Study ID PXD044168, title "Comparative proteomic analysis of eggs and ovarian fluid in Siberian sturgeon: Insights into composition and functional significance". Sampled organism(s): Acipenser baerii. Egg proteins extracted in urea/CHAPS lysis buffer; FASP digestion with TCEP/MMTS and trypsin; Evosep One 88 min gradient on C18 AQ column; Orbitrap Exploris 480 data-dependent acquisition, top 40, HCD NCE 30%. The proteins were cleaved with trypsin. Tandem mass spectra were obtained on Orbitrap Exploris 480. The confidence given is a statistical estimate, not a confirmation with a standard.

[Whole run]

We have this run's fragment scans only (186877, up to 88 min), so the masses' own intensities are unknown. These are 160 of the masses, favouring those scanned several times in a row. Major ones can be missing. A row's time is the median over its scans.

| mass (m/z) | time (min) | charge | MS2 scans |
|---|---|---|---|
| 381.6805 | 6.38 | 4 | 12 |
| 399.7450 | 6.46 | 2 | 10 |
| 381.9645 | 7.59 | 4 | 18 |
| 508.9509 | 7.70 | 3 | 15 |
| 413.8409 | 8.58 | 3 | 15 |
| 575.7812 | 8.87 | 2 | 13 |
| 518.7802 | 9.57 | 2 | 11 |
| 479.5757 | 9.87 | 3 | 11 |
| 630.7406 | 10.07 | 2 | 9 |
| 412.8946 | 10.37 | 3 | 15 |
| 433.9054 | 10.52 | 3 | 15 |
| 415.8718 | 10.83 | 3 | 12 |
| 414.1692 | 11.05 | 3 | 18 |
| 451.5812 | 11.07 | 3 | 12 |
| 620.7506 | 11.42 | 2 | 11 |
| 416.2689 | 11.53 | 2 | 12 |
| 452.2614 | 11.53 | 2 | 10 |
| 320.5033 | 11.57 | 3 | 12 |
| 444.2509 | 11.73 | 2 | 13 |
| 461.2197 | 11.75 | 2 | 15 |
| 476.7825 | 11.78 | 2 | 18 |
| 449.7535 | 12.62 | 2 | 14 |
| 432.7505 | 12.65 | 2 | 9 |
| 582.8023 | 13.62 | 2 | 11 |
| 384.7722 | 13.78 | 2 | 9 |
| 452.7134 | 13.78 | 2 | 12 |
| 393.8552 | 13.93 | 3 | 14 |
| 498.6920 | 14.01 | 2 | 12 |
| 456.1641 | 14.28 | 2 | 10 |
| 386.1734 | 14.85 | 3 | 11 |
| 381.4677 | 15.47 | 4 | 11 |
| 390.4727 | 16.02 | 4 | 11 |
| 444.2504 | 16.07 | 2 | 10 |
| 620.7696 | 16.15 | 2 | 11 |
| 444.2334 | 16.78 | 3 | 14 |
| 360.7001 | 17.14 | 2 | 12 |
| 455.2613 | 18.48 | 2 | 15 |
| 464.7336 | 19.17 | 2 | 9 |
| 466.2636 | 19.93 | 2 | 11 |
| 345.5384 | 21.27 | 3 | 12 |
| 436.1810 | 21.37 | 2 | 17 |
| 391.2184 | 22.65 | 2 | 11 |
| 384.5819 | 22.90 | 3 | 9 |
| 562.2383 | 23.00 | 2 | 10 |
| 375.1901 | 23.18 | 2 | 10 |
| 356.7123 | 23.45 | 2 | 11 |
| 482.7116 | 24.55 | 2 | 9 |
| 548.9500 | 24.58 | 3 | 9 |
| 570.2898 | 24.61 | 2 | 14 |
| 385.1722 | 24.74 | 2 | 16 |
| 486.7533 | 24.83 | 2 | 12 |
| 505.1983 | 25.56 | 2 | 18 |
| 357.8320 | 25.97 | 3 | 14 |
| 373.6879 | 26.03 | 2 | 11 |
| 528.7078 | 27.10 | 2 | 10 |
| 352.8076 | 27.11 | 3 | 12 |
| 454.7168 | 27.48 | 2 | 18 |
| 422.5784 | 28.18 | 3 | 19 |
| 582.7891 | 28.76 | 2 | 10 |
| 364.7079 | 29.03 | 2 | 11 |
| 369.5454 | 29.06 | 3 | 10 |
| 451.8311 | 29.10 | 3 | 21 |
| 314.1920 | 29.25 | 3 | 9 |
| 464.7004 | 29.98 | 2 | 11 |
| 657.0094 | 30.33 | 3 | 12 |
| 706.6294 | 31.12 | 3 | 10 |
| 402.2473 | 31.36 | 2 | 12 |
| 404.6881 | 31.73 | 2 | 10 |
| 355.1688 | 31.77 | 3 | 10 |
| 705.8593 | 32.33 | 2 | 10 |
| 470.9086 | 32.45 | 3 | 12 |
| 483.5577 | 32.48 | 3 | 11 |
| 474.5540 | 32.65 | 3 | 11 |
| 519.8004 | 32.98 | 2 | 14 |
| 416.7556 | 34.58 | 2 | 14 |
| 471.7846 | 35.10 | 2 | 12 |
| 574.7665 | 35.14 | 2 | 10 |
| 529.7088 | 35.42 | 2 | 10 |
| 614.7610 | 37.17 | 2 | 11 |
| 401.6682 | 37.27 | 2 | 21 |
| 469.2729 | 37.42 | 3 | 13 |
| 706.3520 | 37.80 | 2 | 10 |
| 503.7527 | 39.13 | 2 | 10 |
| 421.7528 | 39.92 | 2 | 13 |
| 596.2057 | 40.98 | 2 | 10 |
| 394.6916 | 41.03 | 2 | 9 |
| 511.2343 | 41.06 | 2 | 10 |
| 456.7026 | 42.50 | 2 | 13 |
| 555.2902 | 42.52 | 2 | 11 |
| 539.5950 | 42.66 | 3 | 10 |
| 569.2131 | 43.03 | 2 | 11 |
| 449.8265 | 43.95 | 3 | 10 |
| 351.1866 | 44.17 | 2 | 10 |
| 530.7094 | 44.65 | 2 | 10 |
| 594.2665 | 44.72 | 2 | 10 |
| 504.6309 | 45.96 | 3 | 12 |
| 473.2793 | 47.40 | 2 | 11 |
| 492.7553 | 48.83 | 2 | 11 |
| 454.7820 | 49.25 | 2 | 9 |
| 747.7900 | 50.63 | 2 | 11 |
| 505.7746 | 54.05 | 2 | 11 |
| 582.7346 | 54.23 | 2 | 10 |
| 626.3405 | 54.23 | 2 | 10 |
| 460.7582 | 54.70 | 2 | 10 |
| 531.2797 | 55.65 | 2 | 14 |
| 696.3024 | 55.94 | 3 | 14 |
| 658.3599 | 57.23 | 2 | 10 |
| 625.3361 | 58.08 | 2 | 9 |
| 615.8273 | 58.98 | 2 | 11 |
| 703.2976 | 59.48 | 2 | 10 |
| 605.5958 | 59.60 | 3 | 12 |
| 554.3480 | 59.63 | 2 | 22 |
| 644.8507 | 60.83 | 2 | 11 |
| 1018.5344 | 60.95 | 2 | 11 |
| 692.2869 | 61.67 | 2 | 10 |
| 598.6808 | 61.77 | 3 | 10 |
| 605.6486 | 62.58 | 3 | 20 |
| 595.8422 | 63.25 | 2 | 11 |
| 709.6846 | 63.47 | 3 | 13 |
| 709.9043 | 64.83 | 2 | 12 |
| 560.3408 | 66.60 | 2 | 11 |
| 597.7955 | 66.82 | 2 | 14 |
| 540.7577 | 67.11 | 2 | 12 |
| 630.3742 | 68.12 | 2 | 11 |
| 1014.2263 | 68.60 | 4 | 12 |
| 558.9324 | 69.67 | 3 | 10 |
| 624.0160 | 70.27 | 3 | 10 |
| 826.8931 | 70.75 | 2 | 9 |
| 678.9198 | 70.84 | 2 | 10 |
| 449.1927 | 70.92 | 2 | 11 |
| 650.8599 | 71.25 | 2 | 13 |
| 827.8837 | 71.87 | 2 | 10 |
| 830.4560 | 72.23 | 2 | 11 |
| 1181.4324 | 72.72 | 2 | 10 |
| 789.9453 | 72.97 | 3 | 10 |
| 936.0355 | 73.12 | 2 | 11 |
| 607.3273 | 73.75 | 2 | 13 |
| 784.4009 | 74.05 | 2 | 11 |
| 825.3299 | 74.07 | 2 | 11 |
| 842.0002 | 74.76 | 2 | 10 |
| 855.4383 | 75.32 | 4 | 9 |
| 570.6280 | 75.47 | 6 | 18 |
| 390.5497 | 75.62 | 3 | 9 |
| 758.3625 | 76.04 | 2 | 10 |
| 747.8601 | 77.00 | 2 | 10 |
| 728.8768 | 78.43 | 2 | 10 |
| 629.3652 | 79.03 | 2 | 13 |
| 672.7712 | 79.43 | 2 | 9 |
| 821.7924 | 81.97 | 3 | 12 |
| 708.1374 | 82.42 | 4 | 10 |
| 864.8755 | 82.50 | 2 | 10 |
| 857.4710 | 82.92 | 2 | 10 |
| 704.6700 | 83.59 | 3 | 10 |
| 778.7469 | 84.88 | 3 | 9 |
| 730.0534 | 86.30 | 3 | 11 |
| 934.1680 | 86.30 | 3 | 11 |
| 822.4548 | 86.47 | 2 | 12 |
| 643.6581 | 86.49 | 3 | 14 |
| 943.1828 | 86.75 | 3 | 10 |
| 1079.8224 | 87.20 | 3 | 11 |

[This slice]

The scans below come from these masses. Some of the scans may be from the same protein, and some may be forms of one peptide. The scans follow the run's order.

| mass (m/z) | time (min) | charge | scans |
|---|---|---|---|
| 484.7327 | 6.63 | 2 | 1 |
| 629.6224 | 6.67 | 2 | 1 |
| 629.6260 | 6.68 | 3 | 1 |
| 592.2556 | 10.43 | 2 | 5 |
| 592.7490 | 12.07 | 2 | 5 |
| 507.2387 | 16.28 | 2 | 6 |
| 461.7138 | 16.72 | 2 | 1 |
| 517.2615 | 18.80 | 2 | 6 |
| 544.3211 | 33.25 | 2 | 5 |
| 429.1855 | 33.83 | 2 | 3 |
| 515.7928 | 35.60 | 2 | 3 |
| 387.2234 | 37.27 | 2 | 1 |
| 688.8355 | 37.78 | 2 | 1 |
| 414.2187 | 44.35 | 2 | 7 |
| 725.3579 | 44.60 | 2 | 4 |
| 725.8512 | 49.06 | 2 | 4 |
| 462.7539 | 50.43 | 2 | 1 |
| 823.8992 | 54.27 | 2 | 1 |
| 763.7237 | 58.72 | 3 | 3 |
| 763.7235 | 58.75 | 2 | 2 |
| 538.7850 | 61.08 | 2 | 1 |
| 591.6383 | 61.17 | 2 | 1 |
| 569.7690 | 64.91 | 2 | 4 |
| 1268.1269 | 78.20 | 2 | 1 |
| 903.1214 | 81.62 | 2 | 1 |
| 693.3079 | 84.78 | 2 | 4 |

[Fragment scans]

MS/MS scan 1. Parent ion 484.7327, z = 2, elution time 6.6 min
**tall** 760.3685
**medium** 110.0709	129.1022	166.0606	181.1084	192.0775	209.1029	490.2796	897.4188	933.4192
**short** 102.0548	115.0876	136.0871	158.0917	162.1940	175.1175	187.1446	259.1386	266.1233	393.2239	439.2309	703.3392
Annotated peaks:
- y6, 760.3685
- b2, 209.1029
- imm(H), 110.0709
- y7, 897.4188
- a2, 181.1084
- y5, 703.3392
- y1, 175.1175
- y3, 439.2309
- b3, 266.1233
- y2-NH3, 259.1386
- y1-NH3, 158.0917
Proposed sequence: AHGYTYTR [99%]

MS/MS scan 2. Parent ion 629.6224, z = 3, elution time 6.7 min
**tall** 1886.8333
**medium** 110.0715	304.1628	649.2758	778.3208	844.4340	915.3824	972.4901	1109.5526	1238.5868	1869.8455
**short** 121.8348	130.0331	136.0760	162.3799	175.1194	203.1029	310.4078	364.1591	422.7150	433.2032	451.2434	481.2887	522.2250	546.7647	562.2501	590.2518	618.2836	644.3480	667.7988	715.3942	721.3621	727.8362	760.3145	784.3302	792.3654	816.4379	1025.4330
Annotated peaks:
- y6, 778.3208
- y7, 915.3824
- b8, 972.4901
- imm(H), 110.0715
- b7, 844.4340
- y5, 649.2758
- b10, 1238.5868
- y2, 304.1628
- b9, 1109.5526
- y1, 175.1194
- y8-H2O, 1025.4330
- b6, 715.3942
- b5, 644.3480
- b4, 481.2887
- y6-H2O, 760.3145
- imm(Y), 136.0760
- a7, 816.4379
- b13 2+, 792.3654
- y3, 433.2032
- b9-NH3 2+, 546.7647
- b12 2+, 727.8362
- y8 2+, 522.2250
- b7 2+, 422.7150
- y4, 562.2501
Proposed sequence: RPVQYAEQHESEEER [90%]

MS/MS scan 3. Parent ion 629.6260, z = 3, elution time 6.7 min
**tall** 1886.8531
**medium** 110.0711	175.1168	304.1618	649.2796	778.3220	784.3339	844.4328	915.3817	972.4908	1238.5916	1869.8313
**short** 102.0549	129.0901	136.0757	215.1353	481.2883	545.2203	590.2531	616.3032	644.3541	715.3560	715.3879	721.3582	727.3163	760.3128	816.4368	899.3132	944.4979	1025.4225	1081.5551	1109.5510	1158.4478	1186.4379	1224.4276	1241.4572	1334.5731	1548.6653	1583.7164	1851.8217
The same precursor as scan 2 and at about the same time. Shared peaks include scan 2's b8, b9, b10, y1, y2, y5, y6 and y7.
Annotated peaks:
- precursor, 1886.8531
- y6, 778.3220
- imm(H), 110.0711
- y7, 915.3817
- y5, 649.2796
- b8, 972.4908
- b7, 844.4328
- y2, 304.1618
- y1, 175.1168
- b10, 1238.5916
- b6, 715.3879
- b9, 1109.5510
- b5, 644.3541
- y8-H2O, 1025.4225
- a8, 944.4979
- a7, 816.4368
- y6-H2O, 760.3128
- b4, 481.2883
- b13, 1583.7164
- imm(Y), 136.0757
- a9, 1081.5551
- imm(E), 102.0549
- y4-NH3, 545.2203
Proposed sequence: RPVQYAEQHESEEER [99%]

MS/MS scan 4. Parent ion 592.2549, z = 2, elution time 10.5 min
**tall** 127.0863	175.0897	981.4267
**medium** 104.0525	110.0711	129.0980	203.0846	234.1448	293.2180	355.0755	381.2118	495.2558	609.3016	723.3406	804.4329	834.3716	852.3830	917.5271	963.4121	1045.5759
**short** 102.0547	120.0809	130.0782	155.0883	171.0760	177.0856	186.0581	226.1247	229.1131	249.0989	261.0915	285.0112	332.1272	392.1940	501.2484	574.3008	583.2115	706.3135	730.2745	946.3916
Annotated peaks:
- a2, 175.0897
- y8, 981.4267
- y7, 852.3830
- b2, 203.0846
- y6, 723.3406
- y8-H2O, 963.4121
- y2, 234.1448
- y4, 495.2558
- imm(M), 104.0525
- y3, 381.2118
- y5, 609.3016
- y7-H2O, 834.3716
- imm(E), 102.0547
- y6-NH3, 706.3135
- ME internal, 261.0915
- b3, 332.1272
- imm(F), 120.0809
Proposed sequence: AMEENNNFSK [99%]

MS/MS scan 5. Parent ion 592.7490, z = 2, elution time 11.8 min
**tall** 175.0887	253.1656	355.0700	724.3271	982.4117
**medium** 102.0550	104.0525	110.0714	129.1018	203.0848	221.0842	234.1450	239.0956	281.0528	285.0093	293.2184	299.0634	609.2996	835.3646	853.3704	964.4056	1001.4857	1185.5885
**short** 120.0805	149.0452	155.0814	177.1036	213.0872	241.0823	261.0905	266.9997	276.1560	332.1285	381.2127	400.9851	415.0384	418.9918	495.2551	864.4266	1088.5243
Against scan 4, the neutral mass is about 0.99 Da heavier. Recurring here: that scan's b2, b3, y2, y3, y4 and y5. Shifted by that mass: that scan's y6 to 724.3271, y7 to 853.3704, y8 to 982.4117.
Annotated peaks:
- a2, 175.0887
- y8, 982.4117
- y6, 724.3271
- y7, 853.3704
- b2, 203.0848
- y8-H2O, 964.4056
- y5, 609.2996
- y7-H2O, 835.3646
- y1-H2O, 129.1018
- y2, 234.1450
- imm(M), 104.0525
- imm(E), 102.0550
- imm(F), 120.0805
- y3, 381.2127
- y4, 495.2551
- ME internal, 261.0905
- b3, 332.1285
Proposed sequence: AMEEN[Deamidated]NNFSK [95%]

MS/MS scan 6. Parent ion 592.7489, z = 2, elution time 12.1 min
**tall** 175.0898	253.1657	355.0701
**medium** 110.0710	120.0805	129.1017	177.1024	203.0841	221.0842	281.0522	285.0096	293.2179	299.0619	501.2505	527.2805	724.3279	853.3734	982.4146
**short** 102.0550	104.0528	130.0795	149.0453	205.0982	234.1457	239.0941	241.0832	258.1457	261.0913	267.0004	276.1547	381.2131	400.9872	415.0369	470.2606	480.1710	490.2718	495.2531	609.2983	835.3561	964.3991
The same precursor as scan 5 and at about the same time. Shared peaks include that scan's b2, y2, y3, y4, y5, y6, y7 and y8.
Annotated peaks:
- a2, 175.0898
- y1-H2O, 129.1017
- y6, 724.3279
- y8, 982.4146
- b2, 203.0841
- y7, 853.3734
- imm(F), 120.0805
- y5, 609.2983
- y7-H2O, 835.3561
- y2, 234.1457
- y8-H2O, 964.3991
- imm(M), 104.0528
- y3, 381.2131
- y4, 495.2531
- imm(E), 102.0550
Proposed sequence: AMEEN[Deamidated]NNFSK [90%]; AMEENN[Deamidated]NFSK [5%]
These differ only in where the modification sits.

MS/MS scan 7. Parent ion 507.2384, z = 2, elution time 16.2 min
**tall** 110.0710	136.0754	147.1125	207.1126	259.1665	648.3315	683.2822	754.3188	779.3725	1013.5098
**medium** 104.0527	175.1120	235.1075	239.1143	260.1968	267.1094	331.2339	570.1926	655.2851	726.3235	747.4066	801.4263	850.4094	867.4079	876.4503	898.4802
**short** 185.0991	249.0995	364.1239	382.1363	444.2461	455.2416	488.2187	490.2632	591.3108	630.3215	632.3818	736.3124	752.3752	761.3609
Annotated peaks:
- y7, 779.3725
- imm(Y), 136.0754
- y6, 648.3315
- a2, 207.1126
- y8, 850.4094
- b2, 235.1075
- imm(M), 104.0527
- y5, 591.3108
- y4, 490.2632
- y6-H2O, 630.3215
- y7-H2O, 761.3609
Proposed sequence: YAMGTSVER [95%]

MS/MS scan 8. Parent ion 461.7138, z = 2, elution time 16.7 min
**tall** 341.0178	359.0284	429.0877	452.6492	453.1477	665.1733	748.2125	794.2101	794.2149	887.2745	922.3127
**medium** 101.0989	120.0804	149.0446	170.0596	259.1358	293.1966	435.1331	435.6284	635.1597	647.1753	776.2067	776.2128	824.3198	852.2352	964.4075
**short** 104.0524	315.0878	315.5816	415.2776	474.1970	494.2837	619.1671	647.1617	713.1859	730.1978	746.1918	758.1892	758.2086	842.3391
Annotated peaks: none
Proposed sequence: none found

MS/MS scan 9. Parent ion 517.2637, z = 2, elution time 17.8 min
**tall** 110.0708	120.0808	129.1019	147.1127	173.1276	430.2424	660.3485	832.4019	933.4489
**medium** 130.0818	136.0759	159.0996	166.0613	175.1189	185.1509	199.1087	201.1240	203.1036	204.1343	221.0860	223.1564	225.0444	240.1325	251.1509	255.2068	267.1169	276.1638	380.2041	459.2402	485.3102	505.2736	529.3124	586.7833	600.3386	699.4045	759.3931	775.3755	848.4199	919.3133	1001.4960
Annotated peaks:
- y8, 832.4019
- y4, 430.2424
- a2, 173.1276
- y9, 933.4489
- y6, 660.3485
- y1, 175.1189
- b2, 201.1240
- y7, 775.3755
- y5, 529.3124
- b3-H2O, 240.1325
Proposed sequence: VTGDMVPSAR as its M+1 isotope [99%]

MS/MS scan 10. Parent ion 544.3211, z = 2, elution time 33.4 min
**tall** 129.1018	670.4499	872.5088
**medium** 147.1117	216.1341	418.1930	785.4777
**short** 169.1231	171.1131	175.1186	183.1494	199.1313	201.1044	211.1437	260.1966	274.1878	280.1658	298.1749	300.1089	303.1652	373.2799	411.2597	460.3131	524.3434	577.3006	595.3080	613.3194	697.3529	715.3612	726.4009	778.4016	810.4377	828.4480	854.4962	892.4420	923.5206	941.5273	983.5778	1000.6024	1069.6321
Annotated peaks:
- y1-H2O, 129.1018
- y8, 872.5088
- y6, 670.4499
- b2, 216.1341
- y1, 147.1117
- y7, 785.4777
- b4, 418.1930
- b8, 828.4480
- y4, 460.3131
- y9, 1000.6024
- y2, 260.1966
- y8-H2O, 854.4962
- b3, 303.1652
- PISL internal, 411.2597
- b9, 941.5273
- y3, 373.2799
- PISLL internal, 524.3434
- b7, 715.3612
- b7-H2O, 697.3529
- b8-H2O, 810.4377
- PIS internal, 298.1749
- y9-NH3, 983.5778
- b9-H2O, 923.5206
- PIS-H2O internal, 280.1658
- PI internal, 211.1437
- PI-CO internal, 183.1494
Proposed sequence: SKSDPISLLK [99%]

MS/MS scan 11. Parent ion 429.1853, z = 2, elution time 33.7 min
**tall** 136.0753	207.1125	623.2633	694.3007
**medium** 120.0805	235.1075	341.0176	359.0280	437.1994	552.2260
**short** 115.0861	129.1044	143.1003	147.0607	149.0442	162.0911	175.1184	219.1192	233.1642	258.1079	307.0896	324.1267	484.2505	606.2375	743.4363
Annotated peaks:
- imm(Y), 136.0753
- y5, 623.2633
- y6, 694.3007
- a2, 207.1125
- y3, 437.1994
- b2, 235.1075
- y4, 552.2260
- y1, 175.1184
- y2-NH3, 307.0896
- y5-NH3, 606.2375
- AAD internal, 258.1079
Proposed sequence: YAADLC[Methylthio]R [99%]

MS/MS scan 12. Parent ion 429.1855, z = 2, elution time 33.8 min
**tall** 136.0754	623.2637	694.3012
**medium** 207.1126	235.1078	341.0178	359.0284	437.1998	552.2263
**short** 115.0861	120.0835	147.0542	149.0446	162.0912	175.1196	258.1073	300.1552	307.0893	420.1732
Same precursor as scan 11 and at about the same time. Recurring here: that scan's b2, y1, y3, y4, y5 and y6.
Annotated peaks:
- imm(Y), 136.0754
- y5, 623.2637
- y6, 694.3012
- a2, 207.1126
- y3, 437.1998
- y4, 552.2263
- b2, 235.1078
- y1, 175.1196
- y2-NH3, 307.0893
- AAD internal, 258.1073
- ADL internal, 300.1552
Proposed sequence: YAADLC[Methylthio]R [99%]

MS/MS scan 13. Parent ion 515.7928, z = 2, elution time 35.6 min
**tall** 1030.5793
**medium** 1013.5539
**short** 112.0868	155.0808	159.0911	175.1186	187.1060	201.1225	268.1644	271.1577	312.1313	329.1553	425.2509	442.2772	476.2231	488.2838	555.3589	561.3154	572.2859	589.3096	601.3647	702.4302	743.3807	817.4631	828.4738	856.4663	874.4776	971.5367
Annotated peaks:
- precursor, 1030.5793
- y6, 702.4302
- y1, 175.1186
- b5, 589.3096
- b3, 329.1553
- a8, 828.4738
- y4-NH3, 425.2509
- y8, 874.4776
- b7, 743.3807
- y4, 442.2772
- a5, 561.3154
- b8, 856.4663
- b4, 476.2231
- y7, 817.4631
- imm(R-NH3), 112.0868
- b5-NH3, 572.2859
- b3-NH3, 312.1313
- IPG internal, 268.1644
- y5, 555.3589
Proposed sequence: RGN[Deamidated]FIPGLR [99%]

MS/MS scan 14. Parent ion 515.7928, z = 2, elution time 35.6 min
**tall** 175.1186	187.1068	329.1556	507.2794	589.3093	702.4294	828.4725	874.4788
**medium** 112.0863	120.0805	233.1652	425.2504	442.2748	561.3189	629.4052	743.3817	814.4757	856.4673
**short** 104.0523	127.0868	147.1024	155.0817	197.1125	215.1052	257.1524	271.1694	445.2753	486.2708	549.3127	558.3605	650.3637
Same precursor as scan 13 and at about the same time. The peaks in common include that scan's b3, b5, b7, b8, y1, y4, y6 and y8.
Annotated peaks:
- precursor-NH3 2+, 507.2794
- y6, 702.4294
- y1, 175.1186
- b5, 589.3093
- b3, 329.1556
- y8, 874.4788
- a8, 828.4725
- y4-NH3, 425.2504
- b7, 743.3817
- y4, 442.2748
- b8, 856.4673
- imm(F), 120.0805
- imm(R-NH3), 112.0863
- PG internal, 155.0817
- PG-CO internal, 127.0868
Proposed sequence: RGN[Deamidated]FIPGLR [99%]

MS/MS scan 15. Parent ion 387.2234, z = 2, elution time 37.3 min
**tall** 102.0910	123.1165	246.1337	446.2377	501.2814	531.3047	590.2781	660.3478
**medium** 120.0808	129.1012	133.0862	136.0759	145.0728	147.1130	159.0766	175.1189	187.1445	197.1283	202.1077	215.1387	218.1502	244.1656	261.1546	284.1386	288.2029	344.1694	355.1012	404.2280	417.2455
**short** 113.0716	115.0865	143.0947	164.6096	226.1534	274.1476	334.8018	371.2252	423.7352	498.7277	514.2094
Annotated peaks:
- y4, 501.2814
- y3, 404.2280
- y1, 147.1130
- y2, 218.1502
- a3, 244.1656
- y1-H2O, 129.1012
- b2, 159.0766
Proposed sequence: GTLPWAK as its M+1 isotope [85%]

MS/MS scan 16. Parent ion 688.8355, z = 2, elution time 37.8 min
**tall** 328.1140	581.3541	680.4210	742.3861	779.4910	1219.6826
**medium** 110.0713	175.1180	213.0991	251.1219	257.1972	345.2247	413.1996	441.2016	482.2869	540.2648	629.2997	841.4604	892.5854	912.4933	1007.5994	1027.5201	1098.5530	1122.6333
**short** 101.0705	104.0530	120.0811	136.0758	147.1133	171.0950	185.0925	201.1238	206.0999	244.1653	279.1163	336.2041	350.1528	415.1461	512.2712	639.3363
Annotated peaks:
- y6, 742.3861
- y10, 1098.5530
- a2, 251.1219
- y9, 1027.5201
- y5, 629.2997
- y7, 841.4604
- y8, 912.4933
- y1, 175.1180
- imm(H), 110.0713
- imm(F), 120.0811
- b2, 279.1163
- imm(M), 104.0530
- b3, 350.1528
Proposed sequence: MFADAVLSTHER [99%]
Another precursor seems to contribute: ASPDDIVVVHGLR [z=2] - y3 345.2247, y4 482.2869, y5 581.3541, y6 680.4210, y7 779.4910, y9 1007.5994, y10 1122.6333, y11 1219.6826

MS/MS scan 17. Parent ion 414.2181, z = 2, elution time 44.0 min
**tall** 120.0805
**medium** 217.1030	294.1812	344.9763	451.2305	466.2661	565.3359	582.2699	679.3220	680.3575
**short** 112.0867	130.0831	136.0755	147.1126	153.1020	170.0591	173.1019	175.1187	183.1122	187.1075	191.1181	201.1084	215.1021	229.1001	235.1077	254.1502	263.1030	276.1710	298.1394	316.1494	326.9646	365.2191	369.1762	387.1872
Annotated peaks:
- imm(F), 120.0805
- y2, 294.1812
- y4, 466.2661
- y1, 147.1126
- y3, 365.2191
- a2, 187.1075
- y2-H2O, 276.1710
- b2, 215.1021
Proposed sequence: DVFTAFK [85%]

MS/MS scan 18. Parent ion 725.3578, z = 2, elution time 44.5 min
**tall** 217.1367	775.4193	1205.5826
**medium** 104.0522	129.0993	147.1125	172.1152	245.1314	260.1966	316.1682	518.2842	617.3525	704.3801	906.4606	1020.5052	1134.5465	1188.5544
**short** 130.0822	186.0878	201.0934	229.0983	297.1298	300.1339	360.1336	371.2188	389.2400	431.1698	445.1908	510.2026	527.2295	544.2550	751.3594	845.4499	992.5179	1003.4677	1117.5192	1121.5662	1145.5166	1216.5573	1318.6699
Annotated peaks:
- a2, 217.1367
- y7, 775.4193
- y11, 1205.5826
- b2, 245.1314
- y6, 704.3801
- y10, 1134.5465
- y8, 906.4606
- y9, 1020.5052
- imm(M), 104.0522
- y4, 518.2842
- y11-NH3, 1188.5544
- b3, 316.1682
- y1, 147.1125
- y2, 260.1966
- y5, 617.3525
- b5-NH3, 527.2295
- y10-NH3, 1117.5192
- y9-NH3, 1003.4677
- y3, 389.2400
- AN internal, 186.0878
- ANNM internal, 431.1698
- y12, 1318.6699
- b5, 544.2550
- SVEE internal, 445.1908
- NNM internal, 360.1336
Proposed sequence: MLANNMASVEELK [99%]

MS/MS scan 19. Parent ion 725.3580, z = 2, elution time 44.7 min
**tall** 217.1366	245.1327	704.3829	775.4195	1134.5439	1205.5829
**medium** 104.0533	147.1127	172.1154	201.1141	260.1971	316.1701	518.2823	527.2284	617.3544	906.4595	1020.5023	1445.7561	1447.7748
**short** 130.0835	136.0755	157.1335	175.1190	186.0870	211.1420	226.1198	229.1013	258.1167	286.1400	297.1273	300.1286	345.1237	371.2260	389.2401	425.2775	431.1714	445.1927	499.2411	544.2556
Same precursor as scan 18 and at about the same time. Recurring here: that scan's y4, y5, y6, y7, y8, y9, y10 and y11.
Annotated peaks:
- a2, 217.1366
- y7, 775.4195
- y11, 1205.5829
- b2, 245.1327
- y10, 1134.5439
- y6, 704.3829
- y9, 1020.5023
- y8, 906.4595
- imm(M), 104.0533
- y4, 518.2823
- b3, 316.1701
- y2, 260.1971
- y5, 617.3544
- b5-NH3, 527.2284
- y1, 147.1127
- ANN internal, 300.1286
- y3, 389.2401
- AN internal, 186.0870
- b5, 544.2556
- y3-H2O, 371.2260
- ANNM internal, 431.1714
- SVEE internal, 445.1927
Proposed sequence: MLANNMASVEELK [99%]

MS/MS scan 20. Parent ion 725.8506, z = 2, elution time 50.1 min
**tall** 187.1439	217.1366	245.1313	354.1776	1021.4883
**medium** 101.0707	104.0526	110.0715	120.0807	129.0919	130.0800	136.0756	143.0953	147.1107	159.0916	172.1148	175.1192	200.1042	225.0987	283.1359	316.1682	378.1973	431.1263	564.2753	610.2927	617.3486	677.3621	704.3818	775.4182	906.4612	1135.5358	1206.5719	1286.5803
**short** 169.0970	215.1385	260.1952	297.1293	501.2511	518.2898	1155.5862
Compared with scan 19, this peptide measures about 0.99 Da heavier. Recurring here: that scan's b3, y1, y2, y4, y5, y6, y7 and y8. Shifted by that mass: scan 19's y9 to 1021.4883, y10 to 1135.5358, y11 to 1206.5719.
Annotated peaks:
- a2, 217.1366
- b2, 245.1313
- y9, 1021.4883
- y7, 775.4182
- y8, 906.4612
- y11, 1206.5719
- y10, 1135.5358
- y1, 147.1107
- imm(M), 104.0526
- y6, 704.3818
- b3, 316.1682
- y5, 617.3486
- b12-H2O, 1286.5803
- y4-NH3, 501.2511
- y4, 518.2898
- y2, 260.1952
Proposed sequence: MLANN[Deamidated]MASVEELK [95%]

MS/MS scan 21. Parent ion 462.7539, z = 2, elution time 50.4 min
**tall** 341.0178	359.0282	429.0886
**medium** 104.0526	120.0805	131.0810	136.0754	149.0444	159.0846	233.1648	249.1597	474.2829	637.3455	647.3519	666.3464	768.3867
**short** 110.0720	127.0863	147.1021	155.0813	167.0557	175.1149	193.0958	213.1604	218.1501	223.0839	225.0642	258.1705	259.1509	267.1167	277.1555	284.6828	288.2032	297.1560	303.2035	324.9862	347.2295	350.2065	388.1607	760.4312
Annotated peaks:
- imm(Y), 136.0754
- y5, 647.3519
- a2, 249.1597
- y6, 760.4312
- y3, 347.2295
- b2, 277.1555
Proposed sequence: YLWNSIK as its M+1 isotope [30%]

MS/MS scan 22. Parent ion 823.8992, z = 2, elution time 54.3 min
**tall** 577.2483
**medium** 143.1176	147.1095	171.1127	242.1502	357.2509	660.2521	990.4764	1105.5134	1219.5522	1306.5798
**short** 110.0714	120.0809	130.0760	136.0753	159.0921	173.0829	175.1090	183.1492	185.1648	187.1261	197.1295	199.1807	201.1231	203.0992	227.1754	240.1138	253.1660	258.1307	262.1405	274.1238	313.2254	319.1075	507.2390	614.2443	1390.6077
Annotated peaks:
- y12, 1306.5798
- b3, 242.1502
- b2, 171.1127
- a2, 143.1176
- y10, 1105.5134
- y9, 990.4764
- y3, 357.2509
- y11, 1219.5522
Proposed sequence: AVAVSNN[Deamidated]GIC[Methylthio]QADPLK [90%]

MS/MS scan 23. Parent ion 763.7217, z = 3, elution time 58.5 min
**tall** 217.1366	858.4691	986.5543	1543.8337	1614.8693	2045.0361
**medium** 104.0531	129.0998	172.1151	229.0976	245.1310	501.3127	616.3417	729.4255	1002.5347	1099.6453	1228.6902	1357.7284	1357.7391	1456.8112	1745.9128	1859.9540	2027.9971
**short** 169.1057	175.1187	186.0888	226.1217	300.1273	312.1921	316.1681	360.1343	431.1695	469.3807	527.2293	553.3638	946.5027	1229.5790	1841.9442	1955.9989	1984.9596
Compared with scan 19, the neutral mass is about 839.44 Da heavier. Shared peaks include that scan's b2 and b3. Moved by the same mass: that scan's y1 to 986.5543 (y8 here), y2 to 1099.6453 (y9 here), y3 to 1228.6902 (y10 here), y4 to 1357.7284 (y11 here), y5 to 1456.8112 (y12 here).
Annotated peaks:
- a2, 217.1366
- y14, 1614.8693
- y13, 1543.8337
- y18, 2045.0361
- y8, 986.5543
- y7, 858.4691
- y11, 1357.7284
- b2, 245.1310
- y4, 501.3127
- imm(M), 104.0531
- y15, 1745.9128
- y6, 729.4255
- y9, 1099.6453
- y16, 1859.9540
- y10, 1228.6902
- y5, 616.3417
- y18-NH3, 2027.9971
- y12, 1456.8112
- y17-H2O, 1955.9989
- y1, 175.1187
- AN internal, 186.0888
- b3, 316.1681
- y16-H2O, 1841.9442
- b5-NH3, 527.2293
- ANNM internal, 431.1695
- NNM internal, 360.1343
Proposed sequence: MLANNMASVEELKEIDVQVR [99%]

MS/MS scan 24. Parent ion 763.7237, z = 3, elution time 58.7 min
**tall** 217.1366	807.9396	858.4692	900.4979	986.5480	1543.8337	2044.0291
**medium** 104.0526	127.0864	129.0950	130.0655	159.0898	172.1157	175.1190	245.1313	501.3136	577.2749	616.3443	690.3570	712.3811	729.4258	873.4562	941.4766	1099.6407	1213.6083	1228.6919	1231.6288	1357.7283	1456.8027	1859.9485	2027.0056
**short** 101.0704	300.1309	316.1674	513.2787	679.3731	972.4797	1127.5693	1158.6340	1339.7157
The same precursor as scan 23 and at about the same time. Shared peaks include that scan's y7, y8, y9, y10, y11, y12, y13 and y16.
Annotated peaks:
- a2, 217.1366
- y13, 1543.8337
- y8, 986.5480
- y7, 858.4692
- y14 2+, 807.9396
- y11, 1357.7283
- b2, 245.1313
- y4, 501.3136
- y9, 1099.6407
- y6, 729.4258
- y10, 1228.6919
- imm(M), 104.0526
- y16, 1859.9485
- y18-H2O, 2027.0056
- y15 2+, 873.4562
- y5, 616.3443
- y12, 1456.8027
- y1, 175.1190
- imm(Q), 101.0704
- b3, 316.1674
- ANN internal, 300.1309
- y11 2+, 679.3731
- y11-H2O, 1339.7157
Proposed sequence: MLANNMASVEELKEIDVQVR [99%]

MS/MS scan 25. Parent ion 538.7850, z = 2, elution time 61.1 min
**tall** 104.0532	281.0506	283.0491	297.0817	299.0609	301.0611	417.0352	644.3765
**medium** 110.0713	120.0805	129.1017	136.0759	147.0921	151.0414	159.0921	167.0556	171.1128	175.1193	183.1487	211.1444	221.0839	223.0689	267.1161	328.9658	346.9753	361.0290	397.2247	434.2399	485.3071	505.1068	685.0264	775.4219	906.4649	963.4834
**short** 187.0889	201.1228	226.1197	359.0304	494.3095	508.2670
Annotated peaks:
- imm(M), 104.0532
- y5, 644.3765
- y8, 963.4834
- y1-H2O, 129.1017
- y3, 434.2399
- y6, 775.4219
- imm(W), 159.0921
- PIW internal, 397.2247
- b2, 171.1128
- y7, 906.4649
Proposed sequence: LGMMPIWTK [99%]

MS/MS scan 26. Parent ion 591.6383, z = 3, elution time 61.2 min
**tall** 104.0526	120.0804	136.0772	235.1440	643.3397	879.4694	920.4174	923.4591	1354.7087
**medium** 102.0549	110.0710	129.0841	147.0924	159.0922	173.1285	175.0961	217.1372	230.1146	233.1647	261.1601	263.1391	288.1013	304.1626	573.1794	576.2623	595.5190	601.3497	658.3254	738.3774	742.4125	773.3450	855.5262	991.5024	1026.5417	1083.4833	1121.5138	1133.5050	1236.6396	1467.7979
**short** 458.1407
Annotated peaks:
- y5, 643.3397
- imm(M), 104.0526
- y11, 1354.7087
- imm(F), 120.0804
- y7, 879.4694
- y8, 1026.5417
- y6, 742.4125
- imm(H), 110.0710
- y12, 1467.7979
- b3-H2O, 288.1013
- y10-NH3, 1236.6396
- imm(E), 102.0549
- y2, 304.1626
Proposed sequence: SSMITQVFHVPLEER [99%]

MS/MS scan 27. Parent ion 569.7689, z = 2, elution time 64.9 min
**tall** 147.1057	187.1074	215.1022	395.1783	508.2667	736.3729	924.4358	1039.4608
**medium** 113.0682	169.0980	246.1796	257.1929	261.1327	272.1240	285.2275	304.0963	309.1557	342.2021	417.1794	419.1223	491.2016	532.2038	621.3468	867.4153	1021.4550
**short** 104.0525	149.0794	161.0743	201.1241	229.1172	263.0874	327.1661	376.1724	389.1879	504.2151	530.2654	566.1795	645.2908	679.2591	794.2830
Annotated peaks:
- y9, 1039.4608
- y8, 924.4358
- a2, 187.1074
- y6, 736.3729
- y4, 508.2667
- y3, 395.1783
- b2, 215.1022
- b3, 272.1240
- y5, 621.3468
- DGMD internal, 419.1223
- DGM internal, 304.0963
- y2, 246.1796
- GMDI internal, 417.1794
- DIL internal, 342.2021
- y7, 867.4153
- y9-H2O, 1021.4550
- DILC[Methylthio] internal, 491.2016
- imm(M), 104.0525
- LC[Methylthio] internal, 263.0874
- DI internal, 229.1172
- ILC[Methylthio] internal, 376.1724
- DI-CO internal, 201.1241
Proposed sequence: VDGMDILC[Methylthio]VK [99%]

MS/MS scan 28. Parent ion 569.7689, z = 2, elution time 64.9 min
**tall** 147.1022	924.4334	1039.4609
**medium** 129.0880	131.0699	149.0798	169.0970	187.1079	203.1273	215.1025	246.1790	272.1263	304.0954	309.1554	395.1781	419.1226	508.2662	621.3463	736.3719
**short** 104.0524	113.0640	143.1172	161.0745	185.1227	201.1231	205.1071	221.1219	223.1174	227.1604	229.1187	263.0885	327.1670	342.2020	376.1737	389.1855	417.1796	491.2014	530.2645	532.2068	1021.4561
Same precursor as scan 27 and at about the same time. Recurring here: scan 27's b3, y2, y3, y4, y5, y6, y8 and y9.
Annotated peaks:
- y8, 924.4334
- y9, 1039.4609
- y6, 736.3719
- y3, 395.1781
- a2, 187.1079
- y4, 508.2662
- b2, 215.1025
- b3, 272.1263
- y5, 621.3463
- DGMD internal, 419.1226
- DGM internal, 304.0954
- y2, 246.1790
- DIL internal, 342.2020
- GMDI internal, 417.1796
- imm(M), 104.0524
- y9-H2O, 1021.4561
- DILC[Methylthio] internal, 491.2014
- DI internal, 229.1187
- DI-CO internal, 201.1231
- LC[Methylthio] internal, 263.0885
- ILC[Methylthio] internal, 376.1737
Proposed sequence: VDGMDILC[Methylthio]VK [99%]

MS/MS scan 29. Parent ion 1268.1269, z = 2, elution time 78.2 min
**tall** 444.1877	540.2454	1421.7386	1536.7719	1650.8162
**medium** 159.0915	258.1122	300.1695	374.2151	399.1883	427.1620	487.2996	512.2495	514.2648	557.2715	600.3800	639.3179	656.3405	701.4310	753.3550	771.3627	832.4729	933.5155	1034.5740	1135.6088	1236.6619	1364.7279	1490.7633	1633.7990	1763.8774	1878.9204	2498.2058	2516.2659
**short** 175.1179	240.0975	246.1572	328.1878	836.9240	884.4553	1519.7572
Annotated peaks: none
Proposed sequence: no peptide assigned

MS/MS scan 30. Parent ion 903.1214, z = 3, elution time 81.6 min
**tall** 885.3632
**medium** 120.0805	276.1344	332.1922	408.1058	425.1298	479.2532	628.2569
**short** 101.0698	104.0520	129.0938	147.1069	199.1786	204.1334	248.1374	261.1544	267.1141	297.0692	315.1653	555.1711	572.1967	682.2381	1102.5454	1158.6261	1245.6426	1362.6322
Annotated peaks:
- y8-NH3 2+, 479.2532
- imm(F), 120.0805
- y11, 1245.6426
- b10, 1102.5454
- b12, 1362.6322
- imm(Q), 101.0698
- imm(M), 104.0520
- y2, 261.1544
Proposed sequence: KVFQQLAGDDMEVSPSELMNILNK as its M+1 isotope [60%]

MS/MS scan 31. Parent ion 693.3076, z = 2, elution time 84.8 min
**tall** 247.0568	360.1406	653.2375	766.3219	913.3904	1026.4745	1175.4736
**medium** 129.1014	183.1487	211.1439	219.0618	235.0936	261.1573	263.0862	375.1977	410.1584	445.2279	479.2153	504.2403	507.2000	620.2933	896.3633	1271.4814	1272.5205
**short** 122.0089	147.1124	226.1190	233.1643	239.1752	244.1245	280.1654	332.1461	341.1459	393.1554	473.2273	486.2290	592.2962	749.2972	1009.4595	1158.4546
Annotated peaks:
- y7, 913.3904
- PC[Methylthio] internal, 247.0568
- b3, 360.1406
- y5, 653.2375
- y9, 1175.4736
- y6, 766.3219
- y8, 1026.4745
- b2, 211.1439
- PC[Methylthio]-CO internal, 219.0618
- a2, 183.1487
- y2, 261.1573
- y1-H2O, 129.1014
- y3, 375.1977
- y10, 1272.5205
- C[Methylthio]I-CO internal, 235.0936
- y4, 504.2403
- a4, 445.2279
- C[Methylthio]IF internal, 410.1584
- b5, 620.2933
- y7-NH3, 896.3633
- C[Methylthio]I internal, 263.0862
- a5, 592.2962
- b4, 473.2273
- y1, 147.1124
- y6-NH3, 749.2972
- y9-NH3, 1158.4546
- y4-H2O, 486.2290
- a3, 332.1461
Proposed sequence: LPC[Methylthio]IFIC[Methylthio]ENNK [99%]

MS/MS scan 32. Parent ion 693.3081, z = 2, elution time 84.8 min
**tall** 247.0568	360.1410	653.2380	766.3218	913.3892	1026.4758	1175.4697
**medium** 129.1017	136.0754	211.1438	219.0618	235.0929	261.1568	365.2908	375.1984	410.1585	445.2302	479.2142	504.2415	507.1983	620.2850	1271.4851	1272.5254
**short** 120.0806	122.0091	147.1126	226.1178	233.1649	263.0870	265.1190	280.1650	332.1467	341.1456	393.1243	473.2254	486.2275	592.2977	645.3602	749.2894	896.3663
The same precursor as scan 31 and at about the same time. Recurring here: that scan's y3, y4, y5, y6, y7, y8, y9 and y10.
Annotated peaks:
- y7, 913.3892
- PC[Methylthio] internal, 247.0568
- b3, 360.1410
- y5, 653.2380
- y9, 1175.4697
- y6, 766.3218
- y8, 1026.4758
- PC[Methylthio]-CO internal, 219.0618
- b2, 211.1438
- y1-H2O, 129.1017
- y3, 375.1984
- y2, 261.1568
- y10, 1272.5254
- a4, 445.2302
- y4, 504.2415
- C[Methylthio]IF internal, 410.1585
- C[Methylthio]I-CO internal, 235.0929
- y7-NH3, 896.3663
- b4, 473.2254
- C[Methylthio]I internal, 263.0870
- y6-NH3, 749.2894
- imm(F), 120.0806
- y1, 147.1126
- a3, 332.1467
- y4-H2O, 486.2275
Proposed sequence: LPC[Methylthio]IFIC[Methylthio]ENNK [99%]

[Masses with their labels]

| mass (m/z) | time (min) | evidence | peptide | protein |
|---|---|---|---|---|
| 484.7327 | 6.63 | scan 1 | AHGYTYTR | PDHA1 |
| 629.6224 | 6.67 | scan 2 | RPVQYAEQHESEEER | EF-hand domain-containing protein (A0A444UKJ3) |
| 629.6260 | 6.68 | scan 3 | RPVQYAEQHESEEER | EF-hand domain-containing protein (A0A444UKJ3) |
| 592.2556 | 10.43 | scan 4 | AMEENNNFSK | Stathmin (A0A444V3N2) |
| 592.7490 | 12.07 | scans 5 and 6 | AMEEN[Deamidated]NNFSK | Stathmin (A0A444V3N2) |
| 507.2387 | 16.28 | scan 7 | YAMGTSVER | PDHA1 |
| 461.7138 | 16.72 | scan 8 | unassigned | - |
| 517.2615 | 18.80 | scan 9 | VTGDMVPSAR as its M+1 isotope | Complement C5-like isoform X1 (A0AAD8CQT7) |
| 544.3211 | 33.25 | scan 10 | SKSDPISLLK | PDHA1 |
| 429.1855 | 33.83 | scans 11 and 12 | YAADLC[Methylthio]R | PDHA1 |
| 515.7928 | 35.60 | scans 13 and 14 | RGN[Deamidated]FIPGLR | PDHA1 |
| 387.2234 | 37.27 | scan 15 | GTLPWAK as its M+1 isotope | PDHA1 |
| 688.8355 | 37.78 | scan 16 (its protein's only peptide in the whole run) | MFADAVLSTHER | Large ribosomal subunit protein mL48 (A0A662YN69) (rests on one peptide) |
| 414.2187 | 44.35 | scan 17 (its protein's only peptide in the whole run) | DVFTAFK | PARP14 (rests on one peptide) |
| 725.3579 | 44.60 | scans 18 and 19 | MLANNMASVEELK | PDHA1 |
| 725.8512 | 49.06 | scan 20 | MLANN[Deamidated]MASVEELK | PDHA1 |
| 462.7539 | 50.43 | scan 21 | YLWNSIK as its M+1 isotope (only a guess) | EF-hand domain-containing protein (A0A444UKJ3), if the peptide is right |
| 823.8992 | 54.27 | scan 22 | AVAVSNN[Deamidated]GIC[Methylthio]QADPLK | Complement C5-like isoform X1 (A0AAD8CQT7) |
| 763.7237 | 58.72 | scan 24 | MLANNMASVEELKEIDVQVR | PDHA1 |
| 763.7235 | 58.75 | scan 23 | MLANNMASVEELKEIDVQVR | PDHA1 |
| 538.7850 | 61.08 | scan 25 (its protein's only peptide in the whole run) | LGMMPIWTK | Large ribosomal subunit protein uL3m (A0A662YSM9) (rests on one peptide) |
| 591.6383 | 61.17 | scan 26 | SSMITQVFHVPLEER | Vigilin (A0A662YXS6) |
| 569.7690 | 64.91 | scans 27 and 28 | VDGMDILC[Methylthio]VK | PDHA1 |
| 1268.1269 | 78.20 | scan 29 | unassigned | - |
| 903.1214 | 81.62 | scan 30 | KVFQQLAGDDMEVSPSELMNILNK as its M+1 isotope (uncertain) | EF-hand domain-containing protein (A0A444UKJ3), if the peptide is right |
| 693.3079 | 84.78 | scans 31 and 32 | LPC[Methylthio]IFIC[Methylthio]ENNK | PDHA1 |

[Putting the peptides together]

- Scans 1, 7, 10, 11, 12, 13, 14, 15, 18, 19, 20, 23, 24, 27, 28, 31 and 32: 10 peptides of Pyruvate dehydrogenase E1 component subunit alpha (PDHA1, A0AAD8DF95, Acipenser oxyrinchus). These scans cover residues 129-136, 225-244, 254-272, 277-283, 321-330, 333-352 and 388-394 of its 399 residues.
- Scans 9 and 22: 2 peptides of Complement C5-like isoform X1 (C5, A0AAD8CQT7, Acipenser oxyrinchus). These scans cover residues 535-544 and 833-848 of its 1823 residues.